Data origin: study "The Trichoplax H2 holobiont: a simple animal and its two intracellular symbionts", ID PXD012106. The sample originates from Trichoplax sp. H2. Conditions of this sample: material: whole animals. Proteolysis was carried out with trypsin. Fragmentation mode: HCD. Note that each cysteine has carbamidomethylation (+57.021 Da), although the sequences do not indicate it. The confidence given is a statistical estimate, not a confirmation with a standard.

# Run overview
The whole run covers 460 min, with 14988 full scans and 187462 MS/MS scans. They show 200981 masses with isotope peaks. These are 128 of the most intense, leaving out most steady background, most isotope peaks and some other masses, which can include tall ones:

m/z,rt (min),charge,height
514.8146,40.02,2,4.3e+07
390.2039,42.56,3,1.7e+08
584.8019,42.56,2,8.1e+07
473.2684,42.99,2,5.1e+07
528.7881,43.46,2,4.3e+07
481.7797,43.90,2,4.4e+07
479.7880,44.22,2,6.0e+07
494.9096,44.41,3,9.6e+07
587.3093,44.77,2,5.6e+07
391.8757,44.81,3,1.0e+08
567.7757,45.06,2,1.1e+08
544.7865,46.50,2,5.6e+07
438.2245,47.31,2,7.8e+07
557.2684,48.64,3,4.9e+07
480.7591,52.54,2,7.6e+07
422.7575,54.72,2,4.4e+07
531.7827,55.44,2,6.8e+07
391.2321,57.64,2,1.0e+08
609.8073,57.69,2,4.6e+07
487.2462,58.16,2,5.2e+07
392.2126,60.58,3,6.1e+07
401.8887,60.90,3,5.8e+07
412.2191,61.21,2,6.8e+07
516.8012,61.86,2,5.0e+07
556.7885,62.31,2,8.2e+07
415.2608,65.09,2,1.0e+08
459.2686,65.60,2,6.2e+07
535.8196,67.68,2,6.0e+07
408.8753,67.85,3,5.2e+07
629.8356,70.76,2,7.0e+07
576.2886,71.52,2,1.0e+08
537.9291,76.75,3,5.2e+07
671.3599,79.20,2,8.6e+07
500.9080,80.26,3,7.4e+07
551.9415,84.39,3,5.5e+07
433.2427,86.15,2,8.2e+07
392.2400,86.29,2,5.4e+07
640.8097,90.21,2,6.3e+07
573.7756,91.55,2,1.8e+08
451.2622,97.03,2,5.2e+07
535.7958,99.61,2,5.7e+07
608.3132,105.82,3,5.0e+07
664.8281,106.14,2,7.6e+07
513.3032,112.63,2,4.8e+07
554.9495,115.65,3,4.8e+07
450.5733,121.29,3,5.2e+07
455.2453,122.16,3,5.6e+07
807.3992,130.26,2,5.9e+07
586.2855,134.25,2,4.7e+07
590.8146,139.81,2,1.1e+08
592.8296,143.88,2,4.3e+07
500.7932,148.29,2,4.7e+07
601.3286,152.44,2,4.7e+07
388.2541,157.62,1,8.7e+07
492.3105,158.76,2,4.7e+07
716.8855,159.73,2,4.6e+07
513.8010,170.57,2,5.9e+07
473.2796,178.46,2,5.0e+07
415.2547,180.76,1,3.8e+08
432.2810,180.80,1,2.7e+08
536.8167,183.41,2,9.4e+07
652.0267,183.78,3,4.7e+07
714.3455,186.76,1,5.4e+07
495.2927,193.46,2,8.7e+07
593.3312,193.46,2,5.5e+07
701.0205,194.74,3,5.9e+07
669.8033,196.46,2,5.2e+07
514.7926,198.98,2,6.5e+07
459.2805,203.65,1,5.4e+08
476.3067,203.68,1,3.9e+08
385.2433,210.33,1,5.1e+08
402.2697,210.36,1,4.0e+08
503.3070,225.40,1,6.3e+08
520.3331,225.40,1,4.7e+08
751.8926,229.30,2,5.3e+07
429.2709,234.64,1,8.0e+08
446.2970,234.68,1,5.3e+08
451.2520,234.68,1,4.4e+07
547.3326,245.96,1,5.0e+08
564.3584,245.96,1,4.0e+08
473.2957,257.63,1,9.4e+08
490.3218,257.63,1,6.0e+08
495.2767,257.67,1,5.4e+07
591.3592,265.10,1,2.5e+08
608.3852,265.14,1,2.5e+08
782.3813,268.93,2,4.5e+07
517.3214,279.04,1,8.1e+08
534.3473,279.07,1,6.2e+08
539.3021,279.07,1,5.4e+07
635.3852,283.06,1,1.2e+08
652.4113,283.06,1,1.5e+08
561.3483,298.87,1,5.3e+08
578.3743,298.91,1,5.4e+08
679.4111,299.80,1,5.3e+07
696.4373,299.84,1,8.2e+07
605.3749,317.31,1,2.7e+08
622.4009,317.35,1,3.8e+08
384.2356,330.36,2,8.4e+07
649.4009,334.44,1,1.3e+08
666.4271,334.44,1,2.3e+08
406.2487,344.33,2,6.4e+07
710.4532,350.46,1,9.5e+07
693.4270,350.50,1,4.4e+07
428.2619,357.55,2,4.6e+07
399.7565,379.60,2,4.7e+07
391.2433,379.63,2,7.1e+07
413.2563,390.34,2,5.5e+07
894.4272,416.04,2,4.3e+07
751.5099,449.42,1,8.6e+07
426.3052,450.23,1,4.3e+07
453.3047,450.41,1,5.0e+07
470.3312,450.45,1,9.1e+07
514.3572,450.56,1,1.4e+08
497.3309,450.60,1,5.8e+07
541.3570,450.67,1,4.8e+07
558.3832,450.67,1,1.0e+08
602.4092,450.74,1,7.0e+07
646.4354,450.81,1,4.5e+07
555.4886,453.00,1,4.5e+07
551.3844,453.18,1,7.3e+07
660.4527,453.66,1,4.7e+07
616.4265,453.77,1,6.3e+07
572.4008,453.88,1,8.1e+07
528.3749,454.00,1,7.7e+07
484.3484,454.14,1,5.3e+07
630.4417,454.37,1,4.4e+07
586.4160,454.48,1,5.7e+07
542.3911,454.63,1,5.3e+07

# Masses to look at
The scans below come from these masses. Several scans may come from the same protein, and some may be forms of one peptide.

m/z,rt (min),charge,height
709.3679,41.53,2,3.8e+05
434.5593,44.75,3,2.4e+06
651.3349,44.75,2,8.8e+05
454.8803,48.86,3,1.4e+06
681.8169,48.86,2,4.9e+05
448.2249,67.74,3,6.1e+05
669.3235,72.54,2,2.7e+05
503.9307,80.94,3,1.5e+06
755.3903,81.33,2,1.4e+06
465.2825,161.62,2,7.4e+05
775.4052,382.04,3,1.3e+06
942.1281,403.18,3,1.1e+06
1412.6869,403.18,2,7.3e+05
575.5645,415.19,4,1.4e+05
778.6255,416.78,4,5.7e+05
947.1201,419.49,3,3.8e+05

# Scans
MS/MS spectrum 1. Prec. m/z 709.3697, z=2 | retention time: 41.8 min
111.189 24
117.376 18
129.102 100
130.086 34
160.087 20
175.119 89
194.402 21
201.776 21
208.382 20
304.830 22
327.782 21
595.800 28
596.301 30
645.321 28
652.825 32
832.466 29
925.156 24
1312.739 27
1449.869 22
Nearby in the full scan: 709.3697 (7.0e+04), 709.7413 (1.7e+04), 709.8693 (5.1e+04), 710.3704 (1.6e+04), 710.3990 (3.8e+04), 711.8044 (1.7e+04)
Ions assigned: nothing assigned
Leading candidate: no confident match

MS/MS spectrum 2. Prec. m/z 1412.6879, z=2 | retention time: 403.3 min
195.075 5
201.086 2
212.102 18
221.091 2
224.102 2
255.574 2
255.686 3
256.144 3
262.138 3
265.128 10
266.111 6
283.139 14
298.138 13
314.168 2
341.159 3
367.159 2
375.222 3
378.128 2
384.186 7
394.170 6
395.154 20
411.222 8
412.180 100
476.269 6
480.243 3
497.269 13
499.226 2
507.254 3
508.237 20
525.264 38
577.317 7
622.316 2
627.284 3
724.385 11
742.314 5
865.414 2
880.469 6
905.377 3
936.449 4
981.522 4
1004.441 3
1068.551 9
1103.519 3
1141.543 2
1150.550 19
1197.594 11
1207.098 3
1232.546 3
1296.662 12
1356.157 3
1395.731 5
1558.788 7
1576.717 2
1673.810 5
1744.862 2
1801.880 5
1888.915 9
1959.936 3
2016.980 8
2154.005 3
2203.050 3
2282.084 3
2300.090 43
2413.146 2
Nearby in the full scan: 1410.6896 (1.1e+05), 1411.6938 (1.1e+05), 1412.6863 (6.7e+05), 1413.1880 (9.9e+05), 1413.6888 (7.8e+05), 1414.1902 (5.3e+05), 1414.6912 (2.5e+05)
Ions assigned:
412.180 b4
2300.090 y22
525.264 b5
508.237 b5-NH3
395.154 b4-NH3
1150.550 y22 2+
212.102 b2
283.139 b3
497.269 a5
298.138 internal PAE
1296.662 y12
1197.594 y11
724.385 y6
265.128 b3-H2O
1068.551 y10
1888.915 y18
2016.980 y20
411.222 internal PAEI
577.317 y5
1558.788 y14
384.186 a4
394.170 b4-H2O
476.269 y4
880.469 y8
266.111 b3-NH3
1801.880 y17
1395.731 y13
1673.810 y15
195.075 b2-NH3
981.522 y9
936.449 b9
1207.098 y23 2+
262.138 y2
1959.936 y19
2282.084 y22-H2O
2203.050 y21
507.254 b5-H2O
341.159 internal PWG
375.222 y3
201.086 internal AE
499.226 internal PWGAS
622.316 b6
314.168 internal AEI
1744.862 y16
865.414 b8
1141.543 y22-H2O 2+
Leading candidate: NPAEIPWGASGADYVVESTGVFTTLDK
Posterior probability: 0.75
Other candidates: something unlisted (confidence 0.25)

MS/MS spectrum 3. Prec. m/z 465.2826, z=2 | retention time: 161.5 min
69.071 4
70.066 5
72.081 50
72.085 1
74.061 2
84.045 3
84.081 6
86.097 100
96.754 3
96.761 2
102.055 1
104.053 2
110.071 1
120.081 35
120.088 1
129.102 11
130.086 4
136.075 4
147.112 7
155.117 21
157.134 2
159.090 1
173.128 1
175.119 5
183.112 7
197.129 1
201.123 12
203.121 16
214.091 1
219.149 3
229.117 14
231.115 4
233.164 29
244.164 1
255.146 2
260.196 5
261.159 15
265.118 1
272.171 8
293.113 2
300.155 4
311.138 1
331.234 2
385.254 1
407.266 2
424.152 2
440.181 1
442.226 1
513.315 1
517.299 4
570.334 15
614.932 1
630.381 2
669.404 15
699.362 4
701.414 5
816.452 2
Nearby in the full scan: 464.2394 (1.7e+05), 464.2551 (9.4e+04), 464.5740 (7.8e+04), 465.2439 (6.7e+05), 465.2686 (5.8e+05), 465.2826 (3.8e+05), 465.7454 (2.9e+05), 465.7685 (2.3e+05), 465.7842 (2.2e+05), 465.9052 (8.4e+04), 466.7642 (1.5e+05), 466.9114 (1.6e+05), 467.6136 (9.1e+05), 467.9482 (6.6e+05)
Ions assigned:
86.097 immonium L/I
72.081 immonium V
120.081 immonium F
233.164 a2
570.334 y5
261.159 b2
669.404 y6
272.171 y2
70.066 immonium P
175.119 y1
84.045 immonium Q-NH3
255.146 y2-NH3
513.315 y4
385.254 y3
Leading candidate: LFVGQLPR
Posterior probability: 0.99
Probable co-eluting peptide: IDALADALK/2 at m/z 465.27, with y1 147.112, b2 229.117, y2 260.196, b3 300.155, y3 331.234, y5 517.299, y6 630.381, y7 701.414

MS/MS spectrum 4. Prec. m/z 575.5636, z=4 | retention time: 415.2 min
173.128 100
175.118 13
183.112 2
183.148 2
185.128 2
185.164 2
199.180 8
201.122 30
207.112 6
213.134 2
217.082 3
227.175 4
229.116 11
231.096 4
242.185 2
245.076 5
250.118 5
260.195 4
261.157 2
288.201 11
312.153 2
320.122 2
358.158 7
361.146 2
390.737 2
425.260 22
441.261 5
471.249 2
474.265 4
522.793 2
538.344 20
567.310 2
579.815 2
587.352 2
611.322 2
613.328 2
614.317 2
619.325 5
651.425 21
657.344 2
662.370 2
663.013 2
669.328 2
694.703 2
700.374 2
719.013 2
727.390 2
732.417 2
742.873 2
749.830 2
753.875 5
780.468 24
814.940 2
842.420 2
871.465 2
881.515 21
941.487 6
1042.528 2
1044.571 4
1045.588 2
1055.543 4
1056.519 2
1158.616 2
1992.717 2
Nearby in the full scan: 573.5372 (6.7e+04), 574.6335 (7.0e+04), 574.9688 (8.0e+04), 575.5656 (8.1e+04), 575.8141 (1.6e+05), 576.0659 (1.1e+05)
Ions assigned:
173.128 a2
201.122 b2
780.468 y6
425.260 y3
651.425 y5
881.515 y7
538.344 y4
175.118 y1
229.116 internal LD
288.201 y2
199.180 internal LL-CO
358.158 internal LDE
441.261 y7 2+
619.325 b11-H2O 2+
245.076 internal DE
231.096 internal TE
1044.571 y8
227.175 internal LL
217.082 internal DE-CO
814.940 y13 2+
242.185 internal LK
213.134 y3 2+
390.737 y6 2+
1158.616 y9
522.793 y8 2+
1042.528 b9
183.112 b2-H2O
700.374 y17 3+
579.815 y9 2+
Leading candidate: SLLDELKQDVNYTELIHLR
Posterior probability: 0.99

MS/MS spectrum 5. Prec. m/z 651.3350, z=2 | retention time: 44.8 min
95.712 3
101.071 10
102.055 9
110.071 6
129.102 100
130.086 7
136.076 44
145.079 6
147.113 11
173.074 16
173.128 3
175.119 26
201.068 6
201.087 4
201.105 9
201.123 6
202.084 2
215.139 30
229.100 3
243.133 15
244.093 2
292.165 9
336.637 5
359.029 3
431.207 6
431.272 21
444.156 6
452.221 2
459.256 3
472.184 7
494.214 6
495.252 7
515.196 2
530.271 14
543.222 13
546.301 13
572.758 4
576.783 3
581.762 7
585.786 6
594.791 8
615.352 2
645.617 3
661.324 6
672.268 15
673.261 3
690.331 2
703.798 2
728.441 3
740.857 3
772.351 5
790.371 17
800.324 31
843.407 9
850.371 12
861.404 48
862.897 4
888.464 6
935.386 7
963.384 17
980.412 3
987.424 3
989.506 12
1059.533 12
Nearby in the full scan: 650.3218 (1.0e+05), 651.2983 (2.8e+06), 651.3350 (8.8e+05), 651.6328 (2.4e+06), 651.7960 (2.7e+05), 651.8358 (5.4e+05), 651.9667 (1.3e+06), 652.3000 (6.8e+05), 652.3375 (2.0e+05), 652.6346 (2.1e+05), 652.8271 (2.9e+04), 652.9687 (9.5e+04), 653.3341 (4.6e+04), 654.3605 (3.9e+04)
Ions assigned:
129.102 y1-H2O
215.139 a2
243.133 b2
530.271 y9 2+
1059.533 y9
147.113 y1
102.055 immonium E
843.407 b7
594.791 y10 2+
130.086 y1-NH3
888.464 y7
585.786 y10-H2O 2+
459.256 y4
728.441 y6
615.352 y5
Leading candidate: IEGNCIRPTNK
Posterior probability: 0.99

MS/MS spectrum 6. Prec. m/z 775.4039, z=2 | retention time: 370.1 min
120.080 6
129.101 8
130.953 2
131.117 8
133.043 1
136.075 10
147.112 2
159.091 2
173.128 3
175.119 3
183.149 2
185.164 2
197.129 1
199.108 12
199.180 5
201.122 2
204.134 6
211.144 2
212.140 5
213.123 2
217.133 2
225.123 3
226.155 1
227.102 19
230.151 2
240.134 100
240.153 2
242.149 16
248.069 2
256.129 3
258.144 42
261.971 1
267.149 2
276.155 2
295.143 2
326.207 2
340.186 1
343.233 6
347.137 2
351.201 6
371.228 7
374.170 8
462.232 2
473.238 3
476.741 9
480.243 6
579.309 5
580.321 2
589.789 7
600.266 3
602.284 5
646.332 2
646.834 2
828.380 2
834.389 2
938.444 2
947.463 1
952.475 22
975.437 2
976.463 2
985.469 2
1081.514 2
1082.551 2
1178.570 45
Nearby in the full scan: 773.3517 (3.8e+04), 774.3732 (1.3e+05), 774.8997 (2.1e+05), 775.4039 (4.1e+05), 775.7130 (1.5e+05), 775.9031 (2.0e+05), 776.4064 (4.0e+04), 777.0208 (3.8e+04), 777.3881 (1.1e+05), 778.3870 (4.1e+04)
Ions assigned: nothing assigned
Leading candidate: unknown

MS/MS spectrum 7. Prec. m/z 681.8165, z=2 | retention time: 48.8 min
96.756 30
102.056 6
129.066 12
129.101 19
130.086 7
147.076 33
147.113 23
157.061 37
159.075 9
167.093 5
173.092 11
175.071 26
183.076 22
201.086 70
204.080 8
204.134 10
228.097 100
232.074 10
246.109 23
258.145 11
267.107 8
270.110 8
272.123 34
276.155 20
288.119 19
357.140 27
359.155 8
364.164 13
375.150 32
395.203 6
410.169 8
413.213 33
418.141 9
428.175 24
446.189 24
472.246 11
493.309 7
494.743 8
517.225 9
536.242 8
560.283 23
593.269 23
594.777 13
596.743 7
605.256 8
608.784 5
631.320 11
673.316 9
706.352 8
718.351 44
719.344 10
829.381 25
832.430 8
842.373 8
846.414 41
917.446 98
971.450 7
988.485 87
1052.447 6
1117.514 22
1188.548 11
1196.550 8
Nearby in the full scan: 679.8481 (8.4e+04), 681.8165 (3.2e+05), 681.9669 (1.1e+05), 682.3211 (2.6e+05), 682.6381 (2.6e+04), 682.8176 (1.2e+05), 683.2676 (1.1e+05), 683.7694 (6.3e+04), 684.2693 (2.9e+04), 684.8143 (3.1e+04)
Ions assigned:
228.097 b3-H2O
917.446 y8
988.485 y9
201.086 internal AE
718.351 y6
846.414 y7
157.061 b2-H2O
272.123 internal AEA
413.213 y3
147.076 a2
375.150 b4
357.140 b4-H2O
175.071 b2
829.381 y7-NH3
428.175 b5-H2O
446.189 b5
560.283 y4
246.109 b3
147.113 y1
183.076 internal AE-H2O
276.155 y2
288.119 internal SAE
129.101 y1-H2O
173.092 internal AE-CO
258.145 y2-H2O
631.320 y5
517.225 b6
159.075 internal SA
267.107 internal HE
494.743 y9 2+
270.110 internal SAE-H2O
359.155 internal SAEA
130.086 y1-NH3
971.450 y9-NH3
102.056 immonium E
395.203 y3-H2O
Leading candidate: SSAEAAQSAFHEK
Posterior probability: 0.99

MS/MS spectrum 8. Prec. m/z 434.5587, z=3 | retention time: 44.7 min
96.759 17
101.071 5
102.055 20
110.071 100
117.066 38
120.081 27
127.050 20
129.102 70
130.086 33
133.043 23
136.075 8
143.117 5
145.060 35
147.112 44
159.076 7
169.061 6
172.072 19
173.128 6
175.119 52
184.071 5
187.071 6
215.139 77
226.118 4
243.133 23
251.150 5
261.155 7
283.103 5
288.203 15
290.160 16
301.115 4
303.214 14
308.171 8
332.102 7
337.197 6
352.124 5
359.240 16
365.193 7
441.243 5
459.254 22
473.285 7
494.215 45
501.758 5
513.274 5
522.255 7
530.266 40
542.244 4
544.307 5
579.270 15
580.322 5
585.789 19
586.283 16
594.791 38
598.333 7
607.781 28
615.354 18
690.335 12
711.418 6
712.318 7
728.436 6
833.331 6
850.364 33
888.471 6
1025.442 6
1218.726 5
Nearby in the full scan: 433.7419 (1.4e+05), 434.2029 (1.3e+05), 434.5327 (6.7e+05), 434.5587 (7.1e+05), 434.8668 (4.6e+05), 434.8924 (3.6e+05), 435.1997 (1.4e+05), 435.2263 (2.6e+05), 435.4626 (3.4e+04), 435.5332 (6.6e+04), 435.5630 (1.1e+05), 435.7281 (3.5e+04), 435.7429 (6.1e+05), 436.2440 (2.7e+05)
Same neutral mass as scan 5, in a different charge state and at about the same time. The peaks in common include scan 5's b2, y1, y4, y5, y6, y7, y9 2+ and y10 2+.
Ions assigned:
215.139 a2
129.102 y1-H2O
147.112 y1
530.266 y9 2+
594.791 y10 2+
130.086 y1-NH3
133.043 immonium C(cam)
243.133 b2
459.254 y4
102.055 immonium E
585.789 y10-H2O 2+
615.354 y5
586.283 y10-NH3 2+
261.155 y2
598.333 y5-NH3
332.102 internal GNC
888.471 y7
711.418 y6-NH3
728.436 y6
501.758 y8 2+
283.103 internal EGN-H2O
441.243 y4-H2O
301.115 internal EGN
Leading candidate: IEGNCIRPTNK
Posterior probability: 0.99

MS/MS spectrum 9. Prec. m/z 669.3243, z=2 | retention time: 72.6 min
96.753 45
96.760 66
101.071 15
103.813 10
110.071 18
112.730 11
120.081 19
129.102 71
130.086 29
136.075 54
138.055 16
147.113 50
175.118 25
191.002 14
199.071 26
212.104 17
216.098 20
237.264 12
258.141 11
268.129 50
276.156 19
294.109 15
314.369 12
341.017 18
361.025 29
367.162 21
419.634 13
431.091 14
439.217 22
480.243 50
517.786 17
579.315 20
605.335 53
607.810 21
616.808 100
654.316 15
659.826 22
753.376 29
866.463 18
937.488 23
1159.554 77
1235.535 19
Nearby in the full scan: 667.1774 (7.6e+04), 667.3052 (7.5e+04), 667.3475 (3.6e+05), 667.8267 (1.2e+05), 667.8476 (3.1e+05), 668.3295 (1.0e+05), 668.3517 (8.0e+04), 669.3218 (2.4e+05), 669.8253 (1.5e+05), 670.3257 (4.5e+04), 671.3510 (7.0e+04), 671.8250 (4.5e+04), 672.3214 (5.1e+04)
Ions assigned: nothing assigned
Leading candidate: unidentified

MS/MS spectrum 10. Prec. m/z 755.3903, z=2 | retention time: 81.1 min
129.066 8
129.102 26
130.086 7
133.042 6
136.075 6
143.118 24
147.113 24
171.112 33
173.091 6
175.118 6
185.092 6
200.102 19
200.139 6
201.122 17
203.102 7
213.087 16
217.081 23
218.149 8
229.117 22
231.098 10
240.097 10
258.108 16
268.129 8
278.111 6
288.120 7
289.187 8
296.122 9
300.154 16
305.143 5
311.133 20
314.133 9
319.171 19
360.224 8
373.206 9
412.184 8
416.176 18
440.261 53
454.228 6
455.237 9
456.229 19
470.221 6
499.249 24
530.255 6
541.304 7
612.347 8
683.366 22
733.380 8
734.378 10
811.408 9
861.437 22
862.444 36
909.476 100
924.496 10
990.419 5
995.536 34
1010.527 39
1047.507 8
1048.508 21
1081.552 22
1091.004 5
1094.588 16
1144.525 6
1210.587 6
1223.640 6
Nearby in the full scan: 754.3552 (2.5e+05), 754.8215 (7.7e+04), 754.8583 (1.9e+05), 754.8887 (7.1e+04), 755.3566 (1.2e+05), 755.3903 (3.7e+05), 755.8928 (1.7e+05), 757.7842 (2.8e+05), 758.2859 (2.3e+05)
Ions assigned:
995.536 y9
217.081 b2
319.171 y3
456.229 y4
416.176 b4
1094.588 y10
924.496 y8
811.408 y7
288.120 b3
175.118 y1
Leading candidate: SEAQVAIQNLHGSR
Posterior probability: 0.99
Probable co-eluting peptide: AVEQATPEAATPPAR/2 at m/z 754.89, with b2 171.112, b3 300.154, y4 440.261, b5 499.249, y5 541.304, y6 612.347, y9 909.476, y10 1010.527, y11 1081.552

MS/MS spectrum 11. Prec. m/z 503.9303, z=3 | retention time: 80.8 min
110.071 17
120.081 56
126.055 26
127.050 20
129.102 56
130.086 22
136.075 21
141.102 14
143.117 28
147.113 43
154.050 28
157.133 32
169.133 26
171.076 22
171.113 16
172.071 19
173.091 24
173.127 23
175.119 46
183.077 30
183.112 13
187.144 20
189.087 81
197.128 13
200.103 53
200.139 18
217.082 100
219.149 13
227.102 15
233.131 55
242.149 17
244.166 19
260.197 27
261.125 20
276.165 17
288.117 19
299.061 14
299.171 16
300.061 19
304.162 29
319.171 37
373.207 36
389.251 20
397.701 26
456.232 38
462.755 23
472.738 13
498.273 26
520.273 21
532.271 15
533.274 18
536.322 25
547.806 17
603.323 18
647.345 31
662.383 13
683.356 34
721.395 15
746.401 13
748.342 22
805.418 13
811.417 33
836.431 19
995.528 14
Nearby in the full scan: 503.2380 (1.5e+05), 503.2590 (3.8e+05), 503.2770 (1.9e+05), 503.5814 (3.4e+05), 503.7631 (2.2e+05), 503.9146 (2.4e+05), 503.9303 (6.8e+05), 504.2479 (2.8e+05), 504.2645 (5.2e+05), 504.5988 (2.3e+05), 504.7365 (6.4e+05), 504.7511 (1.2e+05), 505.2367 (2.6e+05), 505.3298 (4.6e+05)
The same neutral mass as scan 10, at another charge and at about the same time. Recurring here: scan 10's b2, b3, y1, y3, y4, y7 and y9.
Ions assigned:
217.082 b2
189.087 a2
175.119 y1
456.232 y4
319.171 y3
683.356 y6
811.417 y7
647.345 y12 2+
397.701 y7-NH3 2+
498.273 y9 2+
462.755 y8 2+
288.117 b3
603.323 y11-NH3 2+
547.806 y10 2+
110.071 immonium H
299.171 internal AQV
995.528 y9
Leading candidate: SEAQVAIQNLHGSR
Posterior probability: 0.99

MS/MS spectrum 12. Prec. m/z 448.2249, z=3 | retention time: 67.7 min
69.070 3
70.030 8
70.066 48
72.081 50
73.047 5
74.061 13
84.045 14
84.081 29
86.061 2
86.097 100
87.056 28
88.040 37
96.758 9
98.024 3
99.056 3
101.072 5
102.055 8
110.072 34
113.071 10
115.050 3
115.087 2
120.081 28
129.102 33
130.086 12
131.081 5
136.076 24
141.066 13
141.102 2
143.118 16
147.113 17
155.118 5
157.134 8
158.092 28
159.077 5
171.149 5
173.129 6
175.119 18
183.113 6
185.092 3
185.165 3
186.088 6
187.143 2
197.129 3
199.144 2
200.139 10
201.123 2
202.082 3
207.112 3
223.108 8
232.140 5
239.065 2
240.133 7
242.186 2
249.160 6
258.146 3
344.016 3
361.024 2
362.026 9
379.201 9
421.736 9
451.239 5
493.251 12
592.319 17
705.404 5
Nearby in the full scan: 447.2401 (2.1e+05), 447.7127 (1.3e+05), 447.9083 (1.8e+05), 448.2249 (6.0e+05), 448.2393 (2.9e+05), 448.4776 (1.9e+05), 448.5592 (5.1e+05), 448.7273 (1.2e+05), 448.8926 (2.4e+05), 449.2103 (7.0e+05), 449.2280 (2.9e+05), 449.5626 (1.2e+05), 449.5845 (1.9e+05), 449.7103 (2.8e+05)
Ions assigned:
86.097 immonium L/I
72.081 immonium V
110.072 immonium H
120.081 immonium F
158.092 a2
87.056 a1
175.119 y1
592.319 y5
141.066 internal AS-H2O
493.251 y4
421.736 y7 2+
186.088 b2
131.081 internal AS-CO
159.077 internal AS
232.140 y2
705.404 y6
202.082 internal SN
Leading candidate: NASNNHIVNFGR
Posterior probability: 0.99

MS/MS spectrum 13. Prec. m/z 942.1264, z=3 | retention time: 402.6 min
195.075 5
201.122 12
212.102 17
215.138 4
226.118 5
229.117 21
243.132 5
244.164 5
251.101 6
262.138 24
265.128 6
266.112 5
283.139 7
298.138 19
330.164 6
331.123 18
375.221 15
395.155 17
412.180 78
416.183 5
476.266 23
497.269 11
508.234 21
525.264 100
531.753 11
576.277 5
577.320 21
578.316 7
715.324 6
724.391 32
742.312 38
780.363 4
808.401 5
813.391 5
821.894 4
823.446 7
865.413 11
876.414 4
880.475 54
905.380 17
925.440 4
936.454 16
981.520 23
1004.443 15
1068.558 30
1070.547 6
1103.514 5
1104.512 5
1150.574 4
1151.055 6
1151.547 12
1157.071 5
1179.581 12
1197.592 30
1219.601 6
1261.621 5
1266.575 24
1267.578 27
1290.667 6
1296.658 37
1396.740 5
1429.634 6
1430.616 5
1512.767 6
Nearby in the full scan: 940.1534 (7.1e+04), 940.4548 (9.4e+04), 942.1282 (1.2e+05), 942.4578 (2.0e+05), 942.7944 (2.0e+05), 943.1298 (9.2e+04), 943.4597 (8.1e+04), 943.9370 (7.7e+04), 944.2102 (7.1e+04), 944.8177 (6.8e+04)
Ions assigned:
525.264 b5
412.180 b4
880.475 y8
1296.658 y12
724.391 y6
1068.558 y10
1197.592 y11
1267.578 b13 13C
1266.575 b13
262.138 y2
476.266 y4
981.520 y9
229.117 internal VE
508.234 b5-NH3
577.320 y5
298.138 internal PAE
331.123 internal SGAD
395.155 b4-NH3
212.102 b2
936.454 b9
375.221 y3
201.122 internal VE-CO
1179.581 y11-H2O
1151.547 b12
865.413 b8
497.269 a5
283.139 b3
823.446 y7
1429.634 b14
265.128 b3-H2O
330.164 internal TLD
808.401 b7
243.132 internal EI
266.112 b3-NH3
195.075 b2-NH3
215.138 internal TL
Leading candidate: NPAEIPWGASGADYVVESTGVFTTLDK
Posterior probability: 0.75
Other candidates: something unlisted (confidence 0.25)

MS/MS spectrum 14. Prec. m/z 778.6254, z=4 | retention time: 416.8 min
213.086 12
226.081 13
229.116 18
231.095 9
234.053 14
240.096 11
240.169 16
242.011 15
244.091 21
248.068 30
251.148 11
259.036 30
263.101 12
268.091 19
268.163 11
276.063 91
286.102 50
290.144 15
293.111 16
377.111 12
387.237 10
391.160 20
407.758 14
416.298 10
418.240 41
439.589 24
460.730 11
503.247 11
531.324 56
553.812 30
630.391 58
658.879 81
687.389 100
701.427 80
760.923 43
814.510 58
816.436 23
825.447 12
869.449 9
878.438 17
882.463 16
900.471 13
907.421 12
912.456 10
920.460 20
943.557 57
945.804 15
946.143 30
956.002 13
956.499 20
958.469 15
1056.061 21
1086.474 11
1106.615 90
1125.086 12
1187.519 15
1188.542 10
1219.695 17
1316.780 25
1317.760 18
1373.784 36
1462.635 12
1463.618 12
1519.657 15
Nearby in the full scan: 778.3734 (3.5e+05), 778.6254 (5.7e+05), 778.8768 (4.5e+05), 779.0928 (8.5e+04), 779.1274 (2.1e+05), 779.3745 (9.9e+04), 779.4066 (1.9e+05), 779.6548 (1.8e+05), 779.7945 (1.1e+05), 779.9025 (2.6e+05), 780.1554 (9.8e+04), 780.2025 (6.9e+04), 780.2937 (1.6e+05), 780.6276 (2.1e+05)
Ions assigned:
687.389 y12 2+
276.063 b2
1106.615 y9
658.879 y11 2+
701.427 y6
814.510 y7
630.391 y5
943.557 y8
531.324 y4
760.923 y13 2+
418.240 y3
1373.784 y12
553.812 y9 2+
248.068 a2
946.143 y24 3+ 13C
439.589 y11 3+
816.436 y14-NH3 2+
244.091 internal DQ
1056.061 y18 2+
391.160 internal FDQ
956.499 y16 2+ 13C
229.116 internal DL
1219.695 y10
882.463 y15 2+
293.111 internal YE
945.804 y24 3+
290.144 y2
407.758 y7 2+
956.002 y16 2+
263.101 internal FD
213.086 internal TE-H2O
377.111 b3
251.148 internal LH
503.247 internal PIYE
268.163 internal GPI
231.095 internal TE
Leading candidate: DCTEEDLHSLFDQFGPIYELAVIKDR via the M+1 peak
Posterior probability: 0.99

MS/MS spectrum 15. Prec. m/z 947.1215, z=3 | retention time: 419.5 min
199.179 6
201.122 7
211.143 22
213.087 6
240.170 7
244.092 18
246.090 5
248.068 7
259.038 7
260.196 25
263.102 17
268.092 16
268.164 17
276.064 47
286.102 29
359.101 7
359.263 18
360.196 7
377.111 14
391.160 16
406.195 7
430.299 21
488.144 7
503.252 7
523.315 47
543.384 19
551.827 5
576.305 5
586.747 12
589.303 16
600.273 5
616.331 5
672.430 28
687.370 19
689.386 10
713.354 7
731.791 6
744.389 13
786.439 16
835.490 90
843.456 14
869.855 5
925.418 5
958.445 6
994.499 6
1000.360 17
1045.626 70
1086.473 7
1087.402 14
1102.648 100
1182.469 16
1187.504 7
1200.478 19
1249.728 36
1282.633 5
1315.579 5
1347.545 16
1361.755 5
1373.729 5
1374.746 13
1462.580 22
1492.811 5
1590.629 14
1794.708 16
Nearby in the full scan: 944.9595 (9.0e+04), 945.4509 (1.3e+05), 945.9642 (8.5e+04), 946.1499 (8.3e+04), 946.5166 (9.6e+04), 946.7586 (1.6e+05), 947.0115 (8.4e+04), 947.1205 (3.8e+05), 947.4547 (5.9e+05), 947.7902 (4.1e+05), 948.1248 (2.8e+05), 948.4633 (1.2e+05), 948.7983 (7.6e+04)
Ions assigned:
1102.648 y10
835.490 y7
1045.626 y9
523.315 y9 2+
276.064 b2
1249.728 y11
672.430 y6
260.196 y2
211.143 internal PI
1462.580 b12
430.299 y4
687.370 internal PIYELA
1200.478 b10
543.384 y5
359.263 y3
244.092 internal DQ
263.102 internal FD
268.164 internal GPI
1000.360 b8
1794.708 b15
1182.469 b10-H2O
1347.545 b11
391.160 internal FDQ
1087.402 b9
1590.629 b13
377.111 b3
689.386 y12 2+
248.068 a2
406.195 internal IYE
201.122 internal SL
488.144 b4-H2O
359.101 b3-H2O
731.791 b12 2+
1282.633 y22 2+
616.331 internal PIYEL
551.827 y10 2+
1492.811 y13
Leading candidate: DCTEEDLHSLFDQFGPIYELAVIK
Posterior probability: 0.99

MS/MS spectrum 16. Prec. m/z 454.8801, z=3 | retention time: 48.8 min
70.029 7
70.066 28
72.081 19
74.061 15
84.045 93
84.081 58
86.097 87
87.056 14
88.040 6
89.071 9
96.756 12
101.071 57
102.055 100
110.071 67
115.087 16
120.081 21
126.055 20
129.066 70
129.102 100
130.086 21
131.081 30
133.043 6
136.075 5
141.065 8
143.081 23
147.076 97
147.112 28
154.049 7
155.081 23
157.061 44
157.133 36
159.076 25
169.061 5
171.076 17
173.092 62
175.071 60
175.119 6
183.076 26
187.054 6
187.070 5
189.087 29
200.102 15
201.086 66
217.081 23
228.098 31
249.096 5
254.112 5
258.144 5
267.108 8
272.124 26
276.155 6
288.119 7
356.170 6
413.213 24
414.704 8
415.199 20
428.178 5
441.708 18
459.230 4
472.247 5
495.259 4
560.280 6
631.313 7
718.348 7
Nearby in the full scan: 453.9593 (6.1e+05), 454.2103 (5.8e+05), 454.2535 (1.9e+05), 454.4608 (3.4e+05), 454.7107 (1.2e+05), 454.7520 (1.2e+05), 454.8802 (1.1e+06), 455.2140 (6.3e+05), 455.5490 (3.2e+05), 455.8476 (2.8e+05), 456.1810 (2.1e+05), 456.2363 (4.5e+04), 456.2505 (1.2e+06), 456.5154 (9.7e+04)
Same neutral mass as scan 7, at another charge and at about the same time. The peaks in common include that scan's b2, y1, y2, y3, y4, y5 and y6.
Ions assigned:
102.055 immonium E
129.102 y1-H2O
147.076 a2
84.045 immonium E-H2O
110.071 immonium H
175.071 b2
84.081 immonium K-NH3
101.071 immonium Q
157.061 b2-H2O
228.098 b3-H2O
147.112 y1
272.124 internal AEA
413.213 y3
130.086 y1-NH3
120.081 immonium F
415.199 y7-NH3 2+
74.061 y1 2+
414.704 y7-H2O 2+
718.348 y6
288.119 internal SAE
631.313 y5
560.280 y4
276.155 y2
356.170 internal AFH
428.178 b5-H2O
258.144 y2-H2O
254.112 internal AEA-H2O
459.230 y8 2+
Leading candidate: SSAEAAQSAFHEK
Posterior probability: 0.99

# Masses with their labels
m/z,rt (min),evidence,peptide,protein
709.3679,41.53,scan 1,no label,-
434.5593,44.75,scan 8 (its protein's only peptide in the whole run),IEGNCIRPTNK,APAF-1 helical domain-containing protein (B3SE48) (rests on one peptide)
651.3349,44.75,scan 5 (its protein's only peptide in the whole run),IEGNCIRPTNK,APAF-1 helical domain-containing protein (B3SE48) (rests on one peptide)
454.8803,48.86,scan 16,SSAEAAQSAFHEK,RRM domain-containing protein (B3S7S4)
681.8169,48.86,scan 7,SSAEAAQSAFHEK,RRM domain-containing protein (B3S7S4)
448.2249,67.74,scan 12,NASNNHIVNFGR,RRM domain-containing protein (B3S7S4)
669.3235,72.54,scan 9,no label,-
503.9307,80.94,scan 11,SEAQVAIQNLHGSR,RRM domain-containing protein (B3S7S4)
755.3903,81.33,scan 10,SEAQVAIQNLHGSR,RRM domain-containing protein (B3S7S4)
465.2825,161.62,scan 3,LFVGQLPR,RRM domain-containing protein (B3S7S4)
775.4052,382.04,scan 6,no label,-
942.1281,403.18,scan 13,NPAEIPWGASGADYVVESTGVFTTLDK (uncertain),-
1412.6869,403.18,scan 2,NPAEIPWGASGADYVVESTGVFTTLDK (uncertain),-
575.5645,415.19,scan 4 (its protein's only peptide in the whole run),SLLDELKQDVNYTELIHLR,Uncharacterized protein (B3RUU4) (rests on one peptide)
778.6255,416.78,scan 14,DCTEEDLHSLFDQFGPIYELAVIKDR via the M+1 peak,RRM domain-containing protein (B3S7S4)
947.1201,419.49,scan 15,DCTEEDLHSLFDQFGPIYELAVIK,RRM domain-containing protein (B3S7S4)

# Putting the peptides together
- Scans 3, 7, 10, 11, 12, 14, 15 and 16: 6 peptides of RRM domain-containing protein (TRIADDRAFT_60275, B3S7S4, Trichoplax adhaerens). These scans cover residues 37-70, 87-99, 173-186 and 214-225 of its 456 residues.